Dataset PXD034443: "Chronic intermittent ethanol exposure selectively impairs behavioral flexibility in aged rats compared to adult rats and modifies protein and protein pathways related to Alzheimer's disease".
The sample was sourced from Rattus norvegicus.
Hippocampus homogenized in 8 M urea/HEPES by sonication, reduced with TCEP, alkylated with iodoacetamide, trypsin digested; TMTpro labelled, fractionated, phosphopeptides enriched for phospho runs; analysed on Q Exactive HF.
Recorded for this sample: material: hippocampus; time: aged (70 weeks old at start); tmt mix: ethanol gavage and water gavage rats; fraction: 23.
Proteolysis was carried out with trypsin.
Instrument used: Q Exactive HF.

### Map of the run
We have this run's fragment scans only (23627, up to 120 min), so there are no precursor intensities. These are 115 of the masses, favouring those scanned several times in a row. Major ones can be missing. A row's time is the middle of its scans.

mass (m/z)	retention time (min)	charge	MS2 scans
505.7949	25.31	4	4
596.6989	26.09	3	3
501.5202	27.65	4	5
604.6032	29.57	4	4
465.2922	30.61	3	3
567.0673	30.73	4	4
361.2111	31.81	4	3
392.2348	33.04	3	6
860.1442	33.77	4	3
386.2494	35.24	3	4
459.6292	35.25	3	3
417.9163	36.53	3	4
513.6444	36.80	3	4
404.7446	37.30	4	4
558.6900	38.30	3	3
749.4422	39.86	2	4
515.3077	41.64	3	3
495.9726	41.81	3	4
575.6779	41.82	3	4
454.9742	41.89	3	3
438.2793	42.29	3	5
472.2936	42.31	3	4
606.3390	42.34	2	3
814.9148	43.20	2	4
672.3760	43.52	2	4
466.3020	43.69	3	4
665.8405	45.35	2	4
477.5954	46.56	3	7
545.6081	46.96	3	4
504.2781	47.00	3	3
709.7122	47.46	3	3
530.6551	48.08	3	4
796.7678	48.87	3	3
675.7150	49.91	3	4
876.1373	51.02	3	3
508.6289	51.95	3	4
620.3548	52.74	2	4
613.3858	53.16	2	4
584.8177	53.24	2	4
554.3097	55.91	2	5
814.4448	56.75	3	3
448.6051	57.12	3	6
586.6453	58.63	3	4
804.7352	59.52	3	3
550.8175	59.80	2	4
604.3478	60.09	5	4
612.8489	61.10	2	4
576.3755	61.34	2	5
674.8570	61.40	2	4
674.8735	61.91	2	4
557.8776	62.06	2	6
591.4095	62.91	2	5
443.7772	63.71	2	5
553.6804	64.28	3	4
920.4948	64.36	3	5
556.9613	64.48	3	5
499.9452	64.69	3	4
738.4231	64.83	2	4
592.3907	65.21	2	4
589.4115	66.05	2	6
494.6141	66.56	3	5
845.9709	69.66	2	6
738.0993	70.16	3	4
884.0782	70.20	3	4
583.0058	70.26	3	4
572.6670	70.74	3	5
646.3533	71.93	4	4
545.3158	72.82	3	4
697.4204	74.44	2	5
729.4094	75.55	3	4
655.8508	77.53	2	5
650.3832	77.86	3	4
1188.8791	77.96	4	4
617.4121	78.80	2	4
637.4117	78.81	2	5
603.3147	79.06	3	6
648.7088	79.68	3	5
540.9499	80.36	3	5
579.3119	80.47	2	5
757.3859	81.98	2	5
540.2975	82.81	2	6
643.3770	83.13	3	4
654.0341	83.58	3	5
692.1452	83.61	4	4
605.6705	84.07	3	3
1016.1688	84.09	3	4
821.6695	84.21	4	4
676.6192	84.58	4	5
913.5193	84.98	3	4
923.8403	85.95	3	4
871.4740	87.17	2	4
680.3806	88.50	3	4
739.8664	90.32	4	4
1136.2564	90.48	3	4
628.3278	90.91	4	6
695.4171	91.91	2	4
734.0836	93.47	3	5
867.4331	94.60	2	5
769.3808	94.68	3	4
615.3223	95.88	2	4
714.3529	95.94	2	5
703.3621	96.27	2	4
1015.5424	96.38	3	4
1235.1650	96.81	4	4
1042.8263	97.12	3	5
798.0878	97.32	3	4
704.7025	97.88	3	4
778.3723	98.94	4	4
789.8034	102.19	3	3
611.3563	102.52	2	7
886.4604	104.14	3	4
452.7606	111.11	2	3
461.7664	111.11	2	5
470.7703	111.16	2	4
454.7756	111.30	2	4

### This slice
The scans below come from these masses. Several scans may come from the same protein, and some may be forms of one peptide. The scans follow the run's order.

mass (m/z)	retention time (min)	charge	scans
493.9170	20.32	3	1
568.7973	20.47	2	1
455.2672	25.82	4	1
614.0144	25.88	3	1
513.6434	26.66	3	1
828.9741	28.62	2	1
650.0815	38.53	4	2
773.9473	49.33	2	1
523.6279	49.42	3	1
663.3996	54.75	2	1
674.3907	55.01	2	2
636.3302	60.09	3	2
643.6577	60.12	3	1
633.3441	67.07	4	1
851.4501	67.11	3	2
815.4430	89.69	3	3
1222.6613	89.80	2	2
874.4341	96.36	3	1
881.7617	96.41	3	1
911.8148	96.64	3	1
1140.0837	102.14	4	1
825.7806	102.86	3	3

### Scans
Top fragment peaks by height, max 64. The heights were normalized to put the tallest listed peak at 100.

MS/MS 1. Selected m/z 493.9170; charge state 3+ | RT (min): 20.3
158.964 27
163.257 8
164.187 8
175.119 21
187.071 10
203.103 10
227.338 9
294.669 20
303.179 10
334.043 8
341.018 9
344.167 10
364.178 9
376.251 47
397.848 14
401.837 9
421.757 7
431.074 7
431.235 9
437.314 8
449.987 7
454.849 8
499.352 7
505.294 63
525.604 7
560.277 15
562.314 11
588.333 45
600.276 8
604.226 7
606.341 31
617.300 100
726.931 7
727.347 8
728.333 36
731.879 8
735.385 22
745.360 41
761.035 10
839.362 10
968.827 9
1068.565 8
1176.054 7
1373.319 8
Best match: [+304.2071]-AETEQGEQQR (0.99)
From: a variant or close relative of Plectin (Plec, P30427)
Peaks accounted for:
- y1+, 175.119
- internal-GE, 187.071
- y2+, 303.179
- y6-H2O++, 364.178
- b1+, 376.251
- y3+, 431.235
- b2+, 505.294
- y4+, 560.277
- b3-H2O+, 588.333
- y5-NH3+, 600.276
- b3+, 606.341
- y5+, 617.300
- y6-H2O+, 727.347
- y6-NH3+, 728.333
- b4+, 735.385
- y6+, 745.360

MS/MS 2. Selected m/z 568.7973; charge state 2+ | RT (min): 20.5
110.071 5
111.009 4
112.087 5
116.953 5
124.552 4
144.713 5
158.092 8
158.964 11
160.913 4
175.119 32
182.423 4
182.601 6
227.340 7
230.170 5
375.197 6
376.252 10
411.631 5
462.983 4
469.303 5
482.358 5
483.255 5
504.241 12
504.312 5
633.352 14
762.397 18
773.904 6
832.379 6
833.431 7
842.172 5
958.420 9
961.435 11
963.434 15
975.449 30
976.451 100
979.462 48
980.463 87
Best match: [+304.2071]-AQEEAER (0.85)
From: Plectin (Plec, P30427) (or a close relative)
Peaks accounted for:
- Imm-R-NH3, 112.087
- y1-NH3+, 158.092
- y1+, 175.119
- y3+, 375.197
- b1+, 376.252
- y4+, 504.241
- b2+, 504.312
- b3+, 633.352
- b4+, 762.397
- b5+, 833.431

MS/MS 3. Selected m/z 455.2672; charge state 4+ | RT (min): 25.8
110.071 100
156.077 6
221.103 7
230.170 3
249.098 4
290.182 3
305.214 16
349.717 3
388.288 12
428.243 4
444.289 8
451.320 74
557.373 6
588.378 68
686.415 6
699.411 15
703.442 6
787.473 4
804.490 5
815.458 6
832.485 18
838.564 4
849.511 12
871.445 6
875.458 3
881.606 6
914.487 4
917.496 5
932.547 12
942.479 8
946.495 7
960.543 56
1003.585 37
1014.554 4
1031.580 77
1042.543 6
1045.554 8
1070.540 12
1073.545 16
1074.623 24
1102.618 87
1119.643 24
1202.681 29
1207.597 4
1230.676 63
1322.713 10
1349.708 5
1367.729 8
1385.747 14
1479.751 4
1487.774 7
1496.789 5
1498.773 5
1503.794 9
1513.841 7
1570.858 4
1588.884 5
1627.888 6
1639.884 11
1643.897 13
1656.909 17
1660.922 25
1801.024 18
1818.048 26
Best match: [+304.2071]-RLEEQAAQHK[+304.2071] (0.99)
From: Plectin (Plec, P30427)
Peaks accounted for:
- Imm-H, 110.071
- whole tag, 305.214
- y1+, 451.320
- b2-NH3+, 557.373
- y2+, 588.378
- b3-NH3+, 686.415
- y3-NH3+, 699.411
- b3+, 703.442
- y4+, 787.473
- a4+, 804.490
- b4-NH3+, 815.458
- b4+, 832.485
- a5+, 932.547
- b5+, 960.543
- a6+, 1003.585
- b6-NH3+, 1014.554
- b6+, 1031.580
- a7+, 1074.623
- b7+, 1102.618
- a8+, 1202.681
- b8+, 1230.676
- b9+, 1367.729
- prec+, 1818.048

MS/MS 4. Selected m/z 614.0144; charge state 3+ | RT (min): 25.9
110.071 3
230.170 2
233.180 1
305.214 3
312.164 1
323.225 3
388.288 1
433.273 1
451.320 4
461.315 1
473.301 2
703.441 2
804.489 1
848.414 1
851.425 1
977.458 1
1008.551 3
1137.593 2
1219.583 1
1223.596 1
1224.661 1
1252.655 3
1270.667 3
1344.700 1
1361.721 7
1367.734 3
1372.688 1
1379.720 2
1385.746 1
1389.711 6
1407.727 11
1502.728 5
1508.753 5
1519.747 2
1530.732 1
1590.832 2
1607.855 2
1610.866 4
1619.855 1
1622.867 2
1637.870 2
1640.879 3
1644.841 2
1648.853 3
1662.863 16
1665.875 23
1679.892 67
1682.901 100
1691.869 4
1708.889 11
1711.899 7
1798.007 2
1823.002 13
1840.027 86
Best match: no peptide assigned

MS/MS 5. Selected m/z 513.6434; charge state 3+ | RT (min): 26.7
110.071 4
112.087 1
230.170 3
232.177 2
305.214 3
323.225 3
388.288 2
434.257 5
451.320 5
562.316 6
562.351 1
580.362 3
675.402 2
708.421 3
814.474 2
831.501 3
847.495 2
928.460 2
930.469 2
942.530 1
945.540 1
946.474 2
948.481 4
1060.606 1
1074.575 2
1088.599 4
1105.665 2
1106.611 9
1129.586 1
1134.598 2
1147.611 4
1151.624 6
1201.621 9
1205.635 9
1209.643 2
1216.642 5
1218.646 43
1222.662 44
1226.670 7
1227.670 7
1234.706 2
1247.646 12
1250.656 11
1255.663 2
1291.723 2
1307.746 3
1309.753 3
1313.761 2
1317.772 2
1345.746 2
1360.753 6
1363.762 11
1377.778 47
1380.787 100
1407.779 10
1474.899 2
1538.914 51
Best match: [+304.2071]-EQLRQEK[+304.2071] (0.90)
From: Plectin (Plec, P30427)
Peaks accounted for:
- Imm-R-NH3, 112.087
- whole tag, 305.214
- b1+, 434.257
- y1+, 451.320
- b2+, 562.316
- y2-H2O+, 562.351
- y2+, 580.362
- b3+, 675.402
- y3+, 708.421
- b4-NH3+, 814.474
- b4+, 831.501
- y4-NH3+, 847.495
- b5-NH3+, 942.530
- a6+, 1060.606
- b6+, 1088.599
- y6+, 1105.665
- prec+, 1538.914

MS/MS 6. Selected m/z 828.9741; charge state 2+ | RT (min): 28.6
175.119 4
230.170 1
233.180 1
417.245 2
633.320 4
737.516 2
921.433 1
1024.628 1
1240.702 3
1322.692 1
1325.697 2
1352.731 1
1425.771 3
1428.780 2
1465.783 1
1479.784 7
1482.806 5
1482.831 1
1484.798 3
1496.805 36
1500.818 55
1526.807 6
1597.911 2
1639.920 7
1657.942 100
Best match: [+304.2071]-K[+304.2071]ASESELER (0.90)
From: Plectin (Plec, P30427)
Peaks accounted for:
- y1+, 175.119
- y3+, 417.245
- y5+, 633.320
- b1+, 737.516
- b4+, 1024.628
- b6+, 1240.702
- b8+, 1482.831

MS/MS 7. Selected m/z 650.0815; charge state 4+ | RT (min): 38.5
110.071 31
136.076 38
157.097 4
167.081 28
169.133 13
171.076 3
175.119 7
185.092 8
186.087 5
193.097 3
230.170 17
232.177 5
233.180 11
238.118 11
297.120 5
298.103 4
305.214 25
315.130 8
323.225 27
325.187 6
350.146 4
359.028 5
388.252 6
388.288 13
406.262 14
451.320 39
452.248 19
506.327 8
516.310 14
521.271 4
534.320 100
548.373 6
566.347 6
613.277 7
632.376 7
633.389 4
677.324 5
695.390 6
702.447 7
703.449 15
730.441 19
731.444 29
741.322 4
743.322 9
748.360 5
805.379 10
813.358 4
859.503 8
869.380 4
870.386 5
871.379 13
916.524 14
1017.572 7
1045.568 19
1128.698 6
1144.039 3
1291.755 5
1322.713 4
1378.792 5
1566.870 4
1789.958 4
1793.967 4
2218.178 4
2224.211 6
Best match: [+304.2071]-M[+15.9949]C[+57.0215]EAGYSTSYK[+304.2071]EDK[+304.2071] (0.90)
From: Cathepsin B (Ctsb, P00787)
Peaks accounted for:
- Imm-Y, 136.076
- whole tag, 305.214
- y1+, 451.320
- b1+, 452.248
- y2+, 566.347
- b3-CH4SO+, 677.324
- y3+, 695.390
- b3+, 741.322
- b4-CH4SO+, 748.360
- b5-CH4SO+, 805.379
- b5+, 869.380
- b5+ isotope, 870.386

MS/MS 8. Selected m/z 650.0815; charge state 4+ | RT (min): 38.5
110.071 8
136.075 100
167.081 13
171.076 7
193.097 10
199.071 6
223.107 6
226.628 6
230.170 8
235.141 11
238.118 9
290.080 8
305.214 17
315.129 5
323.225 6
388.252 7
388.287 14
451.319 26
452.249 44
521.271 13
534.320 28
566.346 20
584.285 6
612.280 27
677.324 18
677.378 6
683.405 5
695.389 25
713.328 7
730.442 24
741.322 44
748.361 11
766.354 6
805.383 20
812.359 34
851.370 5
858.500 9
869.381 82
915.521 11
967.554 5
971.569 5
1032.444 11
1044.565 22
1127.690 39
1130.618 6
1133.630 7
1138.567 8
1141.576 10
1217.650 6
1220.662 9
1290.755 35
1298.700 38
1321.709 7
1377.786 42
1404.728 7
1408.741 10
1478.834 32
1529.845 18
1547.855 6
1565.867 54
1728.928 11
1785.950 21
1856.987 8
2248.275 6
Same precursor as scan 7 and at about the same time. The peaks in common include scan 7's b1+, b3+, b5+, y1+, y2+ and y3+.
Best match: [+304.2071]-M[+15.9949]C[+57.0215]EAGYSTSYK[+304.2071]EDK[+304.2071] (0.99)
From: Cathepsin B (Ctsb, P00787)
Peaks accounted for:
- Imm-Y, 136.075
- internal-C[+57.0215]E, 290.080
- whole tag, 305.214
- y1+, 451.319
- b1+, 452.249
- y2+, 566.346
- a2+, 584.285
- b2+, 612.280
- b3-CH4SO+, 677.324
- y3-H2O+, 677.378
- internal-SYK[+304.2071], 683.405
- y3+, 695.389
- a3+, 713.328
- b3+, 741.322
- b4-CH4SO+, 748.361
- b5-CH4SO+, 805.383
- b4+, 812.359
- b5-H2O+, 851.370
- b5+, 869.381
- b6+, 1032.444
- y4+, 1127.690
- y5+, 1290.755
- y6+, 1377.786
- y7+, 1478.834
- y8-H2O+, 1547.855
- y8+, 1565.867
- y9+, 1728.928
- y10+, 1785.950
- y11+, 1856.987

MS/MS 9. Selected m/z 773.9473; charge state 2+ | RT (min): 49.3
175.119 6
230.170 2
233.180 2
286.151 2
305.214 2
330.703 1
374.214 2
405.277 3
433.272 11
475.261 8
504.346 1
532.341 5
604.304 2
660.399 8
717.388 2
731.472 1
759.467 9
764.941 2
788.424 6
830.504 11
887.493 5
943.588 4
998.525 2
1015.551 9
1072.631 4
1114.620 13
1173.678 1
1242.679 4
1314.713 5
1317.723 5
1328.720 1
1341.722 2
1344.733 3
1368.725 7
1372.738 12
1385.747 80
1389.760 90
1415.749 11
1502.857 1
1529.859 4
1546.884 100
Best match: [+304.2071]-QVQVALETAQR (0.99)
From: Plectin (Plec, P30427)
Peaks accounted for:
- y1+, 175.119
- y2-NH3+, 286.151
- whole tag, 305.214
- y3+, 374.214
- a1+, 405.277
- b1+, 433.272
- y4+, 475.261
- a2+, 504.346
- b2+, 532.341
- y5+, 604.304
- b3+, 660.399
- y6+, 717.388
- a4+, 731.472
- b4+, 759.467
- prec-H2O++, 764.941
- y7+, 788.424
- b5+, 830.504
- y8+, 887.493
- b6+, 943.588
- y9-NH3+, 998.525
- y9+, 1015.551
- b7+, 1072.631
- y10+, 1114.620
- b8+, 1173.678
- prec+, 1546.884

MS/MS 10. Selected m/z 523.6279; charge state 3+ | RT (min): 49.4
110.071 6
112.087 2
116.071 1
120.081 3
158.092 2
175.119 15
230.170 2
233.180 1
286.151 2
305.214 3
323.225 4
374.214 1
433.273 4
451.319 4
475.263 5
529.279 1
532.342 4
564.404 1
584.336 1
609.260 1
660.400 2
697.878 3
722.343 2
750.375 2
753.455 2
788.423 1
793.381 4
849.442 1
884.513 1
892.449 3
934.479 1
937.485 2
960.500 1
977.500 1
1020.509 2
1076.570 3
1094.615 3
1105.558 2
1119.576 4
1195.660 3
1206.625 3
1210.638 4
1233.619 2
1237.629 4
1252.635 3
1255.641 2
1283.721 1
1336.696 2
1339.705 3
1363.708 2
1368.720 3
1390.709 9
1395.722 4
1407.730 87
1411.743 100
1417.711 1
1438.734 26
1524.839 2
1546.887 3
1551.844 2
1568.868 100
Best match: [+304.2071]-QVQVALETAQR with a sodium ion in place of a proton (+21.982 Da); the site is not settled (0.40)
From: Plectin (Plec, P30427), if the peptide is right
Peaks accounted for:
- Imm-R-NH3, 112.087
- y1-NH3+, 158.092
- y1+, 175.119
- y2-NH3+, 286.151
- whole tag, 305.214
- y3+, 374.214
- b1+, 433.273
- y4+, 475.263
- b2+, 532.342
- y5-NH3+, 609.260
- b3+, 660.400
- y6-NH3+, 722.343
- y7-NH3+, 793.381
- y8-NH3+, 892.449
- y9-NH3+, 1020.509
- b7+, 1094.615
- y10-NH3+, 1119.576
- b8+, 1195.660
- prec+, 1568.868

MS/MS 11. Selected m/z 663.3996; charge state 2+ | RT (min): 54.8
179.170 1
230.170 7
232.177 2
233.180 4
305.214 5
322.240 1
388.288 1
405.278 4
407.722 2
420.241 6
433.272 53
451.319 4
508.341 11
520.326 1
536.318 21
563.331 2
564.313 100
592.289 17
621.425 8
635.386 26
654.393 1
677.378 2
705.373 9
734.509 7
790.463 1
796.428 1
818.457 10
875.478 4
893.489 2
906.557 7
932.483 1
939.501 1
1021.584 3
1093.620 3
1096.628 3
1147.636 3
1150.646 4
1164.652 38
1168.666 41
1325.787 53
Best match: [+304.2071]-DGDILGK[+304.2071] (0.99)
From: 10 kDa heat shock protein, mitochondrial (Hspe1, P26772)
Peaks accounted for:
- whole tag, 305.214
- b1+, 420.241
- y1+, 451.319
- y2+, 508.341
- b3+, 592.289
- y3+, 621.425
- prec-H2O++, 654.393
- a4+, 677.378
- b4+, 705.373
- y4+, 734.509
- a5+, 790.463
- b5+, 818.457
- b6+, 875.478
- y6+, 906.557
- prec+, 1325.787

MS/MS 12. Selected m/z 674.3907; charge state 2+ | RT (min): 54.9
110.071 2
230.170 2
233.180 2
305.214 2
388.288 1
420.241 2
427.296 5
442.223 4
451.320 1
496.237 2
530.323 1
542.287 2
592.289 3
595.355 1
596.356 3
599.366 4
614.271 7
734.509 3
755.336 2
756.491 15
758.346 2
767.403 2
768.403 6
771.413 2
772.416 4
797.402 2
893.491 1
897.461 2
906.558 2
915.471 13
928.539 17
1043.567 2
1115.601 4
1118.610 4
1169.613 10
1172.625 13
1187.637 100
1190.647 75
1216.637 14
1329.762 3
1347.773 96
Best match: unidentified

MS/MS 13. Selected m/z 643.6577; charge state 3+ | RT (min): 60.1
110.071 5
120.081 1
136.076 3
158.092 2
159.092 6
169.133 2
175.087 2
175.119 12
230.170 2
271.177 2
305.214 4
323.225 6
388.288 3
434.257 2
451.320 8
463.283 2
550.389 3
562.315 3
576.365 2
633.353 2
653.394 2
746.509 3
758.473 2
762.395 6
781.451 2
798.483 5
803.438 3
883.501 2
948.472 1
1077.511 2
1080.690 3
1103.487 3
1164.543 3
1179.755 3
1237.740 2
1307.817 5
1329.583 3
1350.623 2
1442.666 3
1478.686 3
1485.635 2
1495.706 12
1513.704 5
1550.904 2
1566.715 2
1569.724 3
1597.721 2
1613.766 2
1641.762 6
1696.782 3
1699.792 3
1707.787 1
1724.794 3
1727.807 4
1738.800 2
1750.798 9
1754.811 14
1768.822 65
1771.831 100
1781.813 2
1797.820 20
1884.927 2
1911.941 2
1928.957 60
Best match: no confident match

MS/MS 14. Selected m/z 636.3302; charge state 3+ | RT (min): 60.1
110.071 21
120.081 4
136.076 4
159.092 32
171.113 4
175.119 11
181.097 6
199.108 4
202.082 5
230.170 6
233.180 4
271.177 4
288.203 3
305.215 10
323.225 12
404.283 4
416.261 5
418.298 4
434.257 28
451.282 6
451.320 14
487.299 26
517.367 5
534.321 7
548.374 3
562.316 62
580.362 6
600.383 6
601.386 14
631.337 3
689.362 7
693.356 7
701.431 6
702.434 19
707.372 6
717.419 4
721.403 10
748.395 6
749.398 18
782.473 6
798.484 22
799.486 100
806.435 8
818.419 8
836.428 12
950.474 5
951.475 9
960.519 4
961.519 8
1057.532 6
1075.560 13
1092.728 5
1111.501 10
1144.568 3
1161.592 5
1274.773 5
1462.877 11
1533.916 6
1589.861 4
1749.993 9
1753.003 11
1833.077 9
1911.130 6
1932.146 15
Best match: [+304.2071]-EQWSNC[+57.0215]PTIAQIR (0.99)
From: Cathepsin B (Ctsb, P00787)
Peaks accounted for:
- Imm-W, 159.092
- y1+, 175.119
- y2-NH3+, 271.177
- y2+, 288.203
- whole tag, 305.215
- y3+, 416.261
- b1+, 434.257
- y4+, 487.299
- a2+, 534.321
- b2+, 562.316
- y5+, 600.383
- y6+, 701.431
- b3+, 748.395
- y7+, 798.484

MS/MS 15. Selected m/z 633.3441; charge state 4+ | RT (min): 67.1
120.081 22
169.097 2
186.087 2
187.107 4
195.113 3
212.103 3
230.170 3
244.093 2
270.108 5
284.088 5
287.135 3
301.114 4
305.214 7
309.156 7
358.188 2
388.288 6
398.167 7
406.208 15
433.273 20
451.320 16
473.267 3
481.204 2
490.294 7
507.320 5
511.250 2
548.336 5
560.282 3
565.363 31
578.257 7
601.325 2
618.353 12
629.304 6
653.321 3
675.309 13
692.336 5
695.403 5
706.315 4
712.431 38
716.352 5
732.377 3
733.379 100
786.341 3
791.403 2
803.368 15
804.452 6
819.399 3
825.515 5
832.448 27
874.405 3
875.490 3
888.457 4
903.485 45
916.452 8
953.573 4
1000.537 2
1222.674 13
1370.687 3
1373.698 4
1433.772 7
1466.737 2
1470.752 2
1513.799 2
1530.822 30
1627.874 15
Best match: [+304.2071]-QGQDVAPPPNPGDQIFNK[+304.2071] (0.99)
From: Microtubule-associated protein RP/EB family member 3 (Mapre3, Q5XIT1)
Peaks accounted for:
- Imm-F, 120.081
- internal-AP, 169.097
- internal-GQ, 186.087
- internal-PP, 195.113
- internal-PN, 212.103
- internal-QD, 244.093
- internal-PGD, 270.108
- internal-GQD, 301.114
- whole tag, 305.214
- internal-PPN, 309.156
- internal-PGDQ, 398.167
- internal-PPPN, 406.208
- b1+, 433.273
- y1+, 451.320
- b2-NH3+, 473.267
- internal-PNPGD, 481.204
- b2+, 490.294
- internal-PGDQI, 511.250
- y2-NH3+, 548.336
- internal-PPPNPG, 560.282
- y2+, 565.363
- internal-PPNPGD, 578.257
- b3-NH3+, 601.325
- b3+, 618.353
- y3-NH3+, 695.403
- y3+, 712.431
- b4-NH3+, 716.352
- b4+, 733.379
- a5+, 804.452
- y4+, 825.515
- b5+, 832.448
- a6+, 875.490
- b6+, 903.485
- y5+, 953.573
- b7+, 1000.537
- y8+, 1222.674
- y10+, 1433.772
- y11-NH3+, 1513.799
- y11+, 1530.822
- y12+, 1627.874

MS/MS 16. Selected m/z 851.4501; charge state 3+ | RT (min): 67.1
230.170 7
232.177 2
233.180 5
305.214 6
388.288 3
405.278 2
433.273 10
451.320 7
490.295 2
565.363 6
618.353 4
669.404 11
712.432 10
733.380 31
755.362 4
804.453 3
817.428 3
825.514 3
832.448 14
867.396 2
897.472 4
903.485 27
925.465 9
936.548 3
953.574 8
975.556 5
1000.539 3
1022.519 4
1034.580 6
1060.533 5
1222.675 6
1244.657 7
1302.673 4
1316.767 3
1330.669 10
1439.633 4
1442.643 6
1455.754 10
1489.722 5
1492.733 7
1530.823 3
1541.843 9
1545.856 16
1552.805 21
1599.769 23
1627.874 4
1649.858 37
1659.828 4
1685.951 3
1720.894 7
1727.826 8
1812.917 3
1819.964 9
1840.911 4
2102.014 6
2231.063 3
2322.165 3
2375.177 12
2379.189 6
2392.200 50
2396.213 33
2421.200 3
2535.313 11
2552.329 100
Best match: unknown

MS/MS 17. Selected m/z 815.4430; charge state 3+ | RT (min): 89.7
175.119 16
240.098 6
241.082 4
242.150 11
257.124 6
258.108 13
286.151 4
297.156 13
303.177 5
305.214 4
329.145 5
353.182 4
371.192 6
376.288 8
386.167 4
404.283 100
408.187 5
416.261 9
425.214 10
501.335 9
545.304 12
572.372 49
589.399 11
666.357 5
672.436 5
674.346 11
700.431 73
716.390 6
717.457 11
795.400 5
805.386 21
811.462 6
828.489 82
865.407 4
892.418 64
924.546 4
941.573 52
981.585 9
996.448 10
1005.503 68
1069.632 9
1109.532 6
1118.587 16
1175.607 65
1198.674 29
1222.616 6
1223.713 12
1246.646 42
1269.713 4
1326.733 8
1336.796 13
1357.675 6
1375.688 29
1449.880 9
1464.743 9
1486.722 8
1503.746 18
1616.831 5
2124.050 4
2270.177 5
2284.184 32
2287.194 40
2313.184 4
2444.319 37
Best match: [+304.2071]-VPAQQLQEAGILSMEELQR (0.99)
From: Plectin (Plec, P30427)
Peaks accounted for:
- y1+, 175.119
- internal-QE-H2O, 240.098
- internal-QL, 242.150
- internal-QQ, 257.124
- internal-QE, 258.108
- y2-NH3+, 286.151
- internal-PAQ, 297.156
- y2+, 303.177
- whole tag, 305.214
- internal-QEA, 329.145
- internal-LQE-H2O, 353.182
- internal-LQE, 371.192
- a1+, 376.288
- internal-QEAG, 386.167
- b1+, 404.283
- y3+, 416.261
- internal-PAQQ, 425.214
- b2+, 501.335
- y4+, 545.304
- b3+, 572.372
- internal-PAQQLQ, 666.357
- a4+, 672.436
- y5+, 674.346
- b4+, 700.431
- y6+, 805.386
- b5-NH3+, 811.462
- b5+, 828.489
- y7+, 892.418
- b6-NH3+, 924.546
- b6+, 941.573
- y8+, 1005.503
- b7+, 1069.632
- y9+, 1118.587
- y10+, 1175.607
- b8+, 1198.674
- y11+, 1246.646
- b9+, 1269.713
- b10+, 1326.733
- y12-H2O+, 1357.675
- y12+, 1375.688
- y13-NH3+, 1486.722
- y13+, 1503.746
- y14+, 1616.831
- prec+, 2444.319

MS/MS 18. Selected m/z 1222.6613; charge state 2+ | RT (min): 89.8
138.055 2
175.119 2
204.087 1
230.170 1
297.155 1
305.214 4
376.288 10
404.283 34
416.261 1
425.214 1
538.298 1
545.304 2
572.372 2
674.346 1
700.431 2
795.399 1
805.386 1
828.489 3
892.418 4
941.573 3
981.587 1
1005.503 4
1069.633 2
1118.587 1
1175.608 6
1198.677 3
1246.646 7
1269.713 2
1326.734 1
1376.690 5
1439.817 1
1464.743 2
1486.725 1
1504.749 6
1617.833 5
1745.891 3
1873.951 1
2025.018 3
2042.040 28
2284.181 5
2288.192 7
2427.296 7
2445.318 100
The same neutral mass as scan 17, at another charge and at about the same time. Shared peaks include that scan's y4+, y5+, y6+, y7+, y8+, y9+, y10+ and y11+.
Best match: [+304.2071]-VPAQQLQEAGILSMEELQR (0.99)
From: Plectin (Plec, P30427)
Peaks accounted for:
- y1+, 175.119
- internal-PAQ, 297.155
- whole tag, 305.214
- a1+, 376.288
- b1+, 404.283
- y3+, 416.261
- internal-PAQQ, 425.214
- internal-PAQQL, 538.298
- y4+, 545.304
- b3+, 572.372
- y5+, 674.346
- b4+, 700.431
- y6+, 805.386
- b5+, 828.489
- y7+, 892.418
- b6+, 941.573
- y8+, 1005.503
- b7+, 1069.633
- y9+, 1118.587
- y10+, 1175.608
- b8+, 1198.677
- y11+, 1246.646
- b9+, 1269.713
- b10+, 1326.734
- b11+, 1439.817
- y13-NH3+, 1486.725

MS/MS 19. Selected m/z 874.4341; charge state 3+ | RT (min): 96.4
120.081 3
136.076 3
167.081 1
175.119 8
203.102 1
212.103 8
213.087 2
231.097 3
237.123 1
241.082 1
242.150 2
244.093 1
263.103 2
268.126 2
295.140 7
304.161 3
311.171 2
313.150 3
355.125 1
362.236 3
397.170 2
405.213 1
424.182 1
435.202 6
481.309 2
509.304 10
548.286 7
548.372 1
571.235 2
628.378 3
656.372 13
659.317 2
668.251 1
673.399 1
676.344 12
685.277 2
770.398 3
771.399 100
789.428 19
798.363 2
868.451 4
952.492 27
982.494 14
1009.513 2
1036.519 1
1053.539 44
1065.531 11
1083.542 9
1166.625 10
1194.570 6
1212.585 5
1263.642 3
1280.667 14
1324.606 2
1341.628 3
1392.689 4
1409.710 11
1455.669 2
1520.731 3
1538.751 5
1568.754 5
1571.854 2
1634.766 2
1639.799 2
Best match: [+304.2071]-GFFDPNTEENLTYLQLMER (0.99)
From: Plectin (Plec, P30427)
Peaks accounted for:
- Imm-F, 120.081
- Imm-Y, 136.076
- y1+, 175.119
- internal-TE-CO, 203.102
- internal-PN, 212.103
- internal-DP, 213.087
- internal-TE, 231.097
- internal-LQ, 242.150
- internal-EN, 244.093
- internal-FD, 263.103
- internal-PNT-H2O, 295.140
- y2+, 304.161
- internal-PNT, 313.150
- b1+, 362.236
- internal-YLQ, 405.213
- y3+, 435.202
- a2+, 481.309
- b2+, 509.304
- y4+, 548.286
- internal-PNTEE, 571.235
- a3+, 628.378
- b3+, 656.372
- y5-NH3+, 659.317
- y5+, 676.344
- internal-PNTEEN, 685.277
- b4+, 771.399
- y6+, 789.428
- b5+, 868.451
- y7+, 952.492
- b6+, 982.494
- y8-NH3+, 1036.519
- y8+, 1053.539
- b7-H2O+, 1065.531
- b7+, 1083.542
- y9+, 1166.625
- b8-H2O+, 1194.570
- b8+, 1212.585
- y10-NH3+, 1263.642
- y10+, 1280.667
- b9-NH3+, 1324.606
- b9+, 1341.628
- y11-NH3+, 1392.689
- y11+, 1409.710
- b10+, 1455.669
- y12-H2O+, 1520.731
- y12+, 1538.751
- b11+, 1568.754
- y13+, 1639.799

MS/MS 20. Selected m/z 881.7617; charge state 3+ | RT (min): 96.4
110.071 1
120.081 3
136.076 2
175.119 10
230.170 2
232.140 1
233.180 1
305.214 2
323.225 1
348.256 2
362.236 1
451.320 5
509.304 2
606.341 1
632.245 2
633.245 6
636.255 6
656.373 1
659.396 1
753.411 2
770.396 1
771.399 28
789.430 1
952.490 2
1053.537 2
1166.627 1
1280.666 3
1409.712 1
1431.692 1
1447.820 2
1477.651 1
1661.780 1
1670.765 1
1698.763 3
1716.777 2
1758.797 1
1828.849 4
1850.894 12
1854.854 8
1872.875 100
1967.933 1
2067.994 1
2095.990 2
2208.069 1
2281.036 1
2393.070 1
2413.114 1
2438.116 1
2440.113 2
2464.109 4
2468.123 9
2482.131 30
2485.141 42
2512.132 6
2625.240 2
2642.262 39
Compared with scan 19, this peptide measures about 21.98 Da heavier. Shared peaks include scan 19's b4+, y1+, y6+, y7+, y8+, y9+, y10+ and y11+. Shifted by that mass: scan 19's b10+ to 1477.651, y13+ to 1661.780.
Best match: [+304.2071]-GFFDPNTEENLTYLQLMER, carrying a sodium ion in place of a proton (+21.982 Da) at an undetermined site (0.90)
From: Plectin (Plec, P30427)
Peaks accounted for:
- Imm-F, 120.081
- Imm-Y, 136.076
- y1+, 175.119
- whole tag, 305.214
- b1+, 362.236
- b2+, 509.304
- b3+, 656.373
- b4+, 771.399
- y6+, 789.430
- y7+, 952.490
- y8+, 1053.537
- y9+, 1166.627
- y10+, 1280.666
- y11+, 1409.712
- b10+, 1477.651
- y13+, 1661.780
- y14-NH3+, 1758.797
- b13+, 1854.854
- y15+, 1872.875
- b14+, 1967.933
- a15+, 2067.994
- b15+, 2095.990

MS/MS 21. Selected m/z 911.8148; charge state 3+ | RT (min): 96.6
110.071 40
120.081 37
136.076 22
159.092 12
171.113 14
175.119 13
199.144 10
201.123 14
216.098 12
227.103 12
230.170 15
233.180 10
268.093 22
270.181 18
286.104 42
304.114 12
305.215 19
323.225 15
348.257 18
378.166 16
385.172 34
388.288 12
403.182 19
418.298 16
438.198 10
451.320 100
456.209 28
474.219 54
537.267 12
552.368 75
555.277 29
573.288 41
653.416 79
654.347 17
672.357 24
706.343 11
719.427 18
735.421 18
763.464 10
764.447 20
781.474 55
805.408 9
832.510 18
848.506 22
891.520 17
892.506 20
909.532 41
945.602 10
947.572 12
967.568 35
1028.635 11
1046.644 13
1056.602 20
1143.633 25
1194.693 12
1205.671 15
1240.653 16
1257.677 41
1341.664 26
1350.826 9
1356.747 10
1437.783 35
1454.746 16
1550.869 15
Best match: DSTVAVVVYDITNVNSFQQTTK[+304.2071] (0.99)
From: Ras-related protein Rab-6A (Rab6a, Q9WVB1)
Peaks accounted for:
- Imm-F, 120.081
- Imm-Y, 136.076
- internal-VA, 171.113
- internal-VV, 199.144
- internal-TV, 201.123
- internal-TN, 216.098
- internal-VAV, 270.181
- b3-H2O+, 286.104
- b3+, 304.114
- whole tag, 305.215
- internal-VYD, 378.166
- b4-H2O+, 385.172
- b4+, 403.182
- y1+, 451.320
- b5-H2O+, 456.209
- b5+, 474.219
- y2+, 552.368
- b6-H2O+, 555.277
- b6+, 573.288
- y3+, 653.416
- b7-H2O+, 654.347
- b7+, 672.357
- y4-H2O+, 763.464
- y4-NH3+, 764.447
- y4+, 781.474
- y5-H2O+, 891.520
- y5-NH3+, 892.506
- y5+, 909.532
- y6+, 1056.602
- y7+, 1143.633
- y8-NH3+, 1240.653
- y8+, 1257.677
- y9+, 1356.747

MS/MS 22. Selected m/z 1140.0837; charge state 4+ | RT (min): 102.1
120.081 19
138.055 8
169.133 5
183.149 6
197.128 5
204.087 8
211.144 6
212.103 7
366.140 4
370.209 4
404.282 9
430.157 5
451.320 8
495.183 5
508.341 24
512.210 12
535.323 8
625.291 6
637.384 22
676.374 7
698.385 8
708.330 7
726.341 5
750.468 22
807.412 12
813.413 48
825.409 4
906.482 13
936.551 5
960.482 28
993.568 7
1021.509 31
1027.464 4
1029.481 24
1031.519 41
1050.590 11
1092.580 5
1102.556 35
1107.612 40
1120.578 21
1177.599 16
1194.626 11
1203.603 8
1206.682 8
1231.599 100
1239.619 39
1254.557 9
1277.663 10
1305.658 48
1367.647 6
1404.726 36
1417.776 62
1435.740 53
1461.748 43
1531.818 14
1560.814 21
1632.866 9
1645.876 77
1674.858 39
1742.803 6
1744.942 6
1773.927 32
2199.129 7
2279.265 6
Best match: [+304.2071]-VMYDFAAEPGNNELTVNEGEIITITNPNVGGGWLEGK[+304.2071] (0.99)
From: Sorting nexin 9 (Snx9, A0A8I6A3C7)
Peaks accounted for:
- Imm-F, 120.081
- internal-NP, 212.103
- b1+, 404.282
- internal-NEGE, 430.157
- y1+, 451.320
- y2+, 508.341
- internal-PGNNE, 512.210
- b2+, 535.323
- internal-PGNNEL, 625.291
- y3+, 637.384
- b3+, 698.385
- y4+, 750.468
- b4+, 813.413
- y5+, 936.551
- b5+, 960.482
- y6+, 993.568
- b6+, 1031.519
- y7+, 1050.590
- b7+, 1102.556
- y8+, 1107.612
- a8+, 1203.603
- y9+, 1206.682
- b8+, 1231.599
- y11+, 1417.776
- y12+, 1531.818
- y13+, 1632.866
- b13+, 1742.803

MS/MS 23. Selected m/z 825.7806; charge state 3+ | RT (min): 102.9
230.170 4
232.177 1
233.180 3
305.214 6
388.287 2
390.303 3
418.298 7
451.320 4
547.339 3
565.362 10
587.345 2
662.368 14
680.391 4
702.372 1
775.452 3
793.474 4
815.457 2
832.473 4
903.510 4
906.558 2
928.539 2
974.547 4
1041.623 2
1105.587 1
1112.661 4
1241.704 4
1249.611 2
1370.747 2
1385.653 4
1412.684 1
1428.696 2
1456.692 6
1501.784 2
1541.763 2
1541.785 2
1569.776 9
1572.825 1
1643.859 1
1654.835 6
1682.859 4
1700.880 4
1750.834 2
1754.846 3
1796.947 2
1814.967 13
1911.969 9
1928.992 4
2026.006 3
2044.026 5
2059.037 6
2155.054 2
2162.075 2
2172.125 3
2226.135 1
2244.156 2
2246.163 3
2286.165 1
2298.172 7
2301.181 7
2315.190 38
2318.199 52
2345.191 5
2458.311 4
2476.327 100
Best match: no peptide assigned

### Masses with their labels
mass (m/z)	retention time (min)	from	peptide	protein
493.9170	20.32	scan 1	[+304.2071]-AETEQGEQQR	a variant or close relative of Plec
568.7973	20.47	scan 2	[+304.2071]-AQEEAER	Plec (or a close relative)
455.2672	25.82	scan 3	[+304.2071]-RLEEQAAQHK[+304.2071]	Plec
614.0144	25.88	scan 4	unknown	-
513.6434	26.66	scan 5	[+304.2071]-EQLRQEK[+304.2071]	Plec
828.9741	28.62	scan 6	[+304.2071]-K[+304.2071]ASESELER	Plec
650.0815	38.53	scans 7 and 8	[+304.2071]-M[+15.9949]C[+57.0215]EAGYSTSYK[+304.2071]EDK[+304.2071]	Ctsb
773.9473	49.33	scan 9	[+304.2071]-QVQVALETAQR	Plec
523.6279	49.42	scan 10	[+304.2071]-QVQVALETAQR, carrying a sodium ion in place of a proton (+21.982 Da) at an undetermined site (only a guess)	Plec, if the peptide is right
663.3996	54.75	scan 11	[+304.2071]-DGDILGK[+304.2071]	Hspe1
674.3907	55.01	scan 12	unknown	-
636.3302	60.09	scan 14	[+304.2071]-EQWSNC[+57.0215]PTIAQIR	Ctsb
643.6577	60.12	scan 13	unknown	-
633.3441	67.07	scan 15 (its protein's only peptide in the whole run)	[+304.2071]-QGQDVAPPPNPGDQIFNK[+304.2071]	Mapre3 (rests on one peptide)
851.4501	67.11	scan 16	unknown	-
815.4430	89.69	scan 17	[+304.2071]-VPAQQLQEAGILSMEELQR	Plec
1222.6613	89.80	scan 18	[+304.2071]-VPAQQLQEAGILSMEELQR	Plec
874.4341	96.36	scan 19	[+304.2071]-GFFDPNTEENLTYLQLMER	Plec
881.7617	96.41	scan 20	[+304.2071]-GFFDPNTEENLTYLQLMER + a sodium ion in place of a proton (+21.982 Da) (site open)	Plec
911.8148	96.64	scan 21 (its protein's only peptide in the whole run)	DSTVAVVVYDITNVNSFQQTTK[+304.2071]	Rab6a (rests on one peptide)
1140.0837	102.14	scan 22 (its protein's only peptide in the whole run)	[+304.2071]-VMYDFAAEPGNNELTVNEGEIITITNPNVGGGWLEGK[+304.2071]	Snx9 (rests on one peptide)
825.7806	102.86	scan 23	unknown	-

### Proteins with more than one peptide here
- Scans 1, 2, 3, 5, 6, 9, 17, 18, 19 and 20: 8 peptides of Plectin (Plec, P30427) or of its close relatives. Scan 10 may belong here too.
- Scans 7, 8 and 14: 2 peptides of Cathepsin B (Ctsb, P00787). These scans cover residues 88-100 and 210-223 of its 339 residues.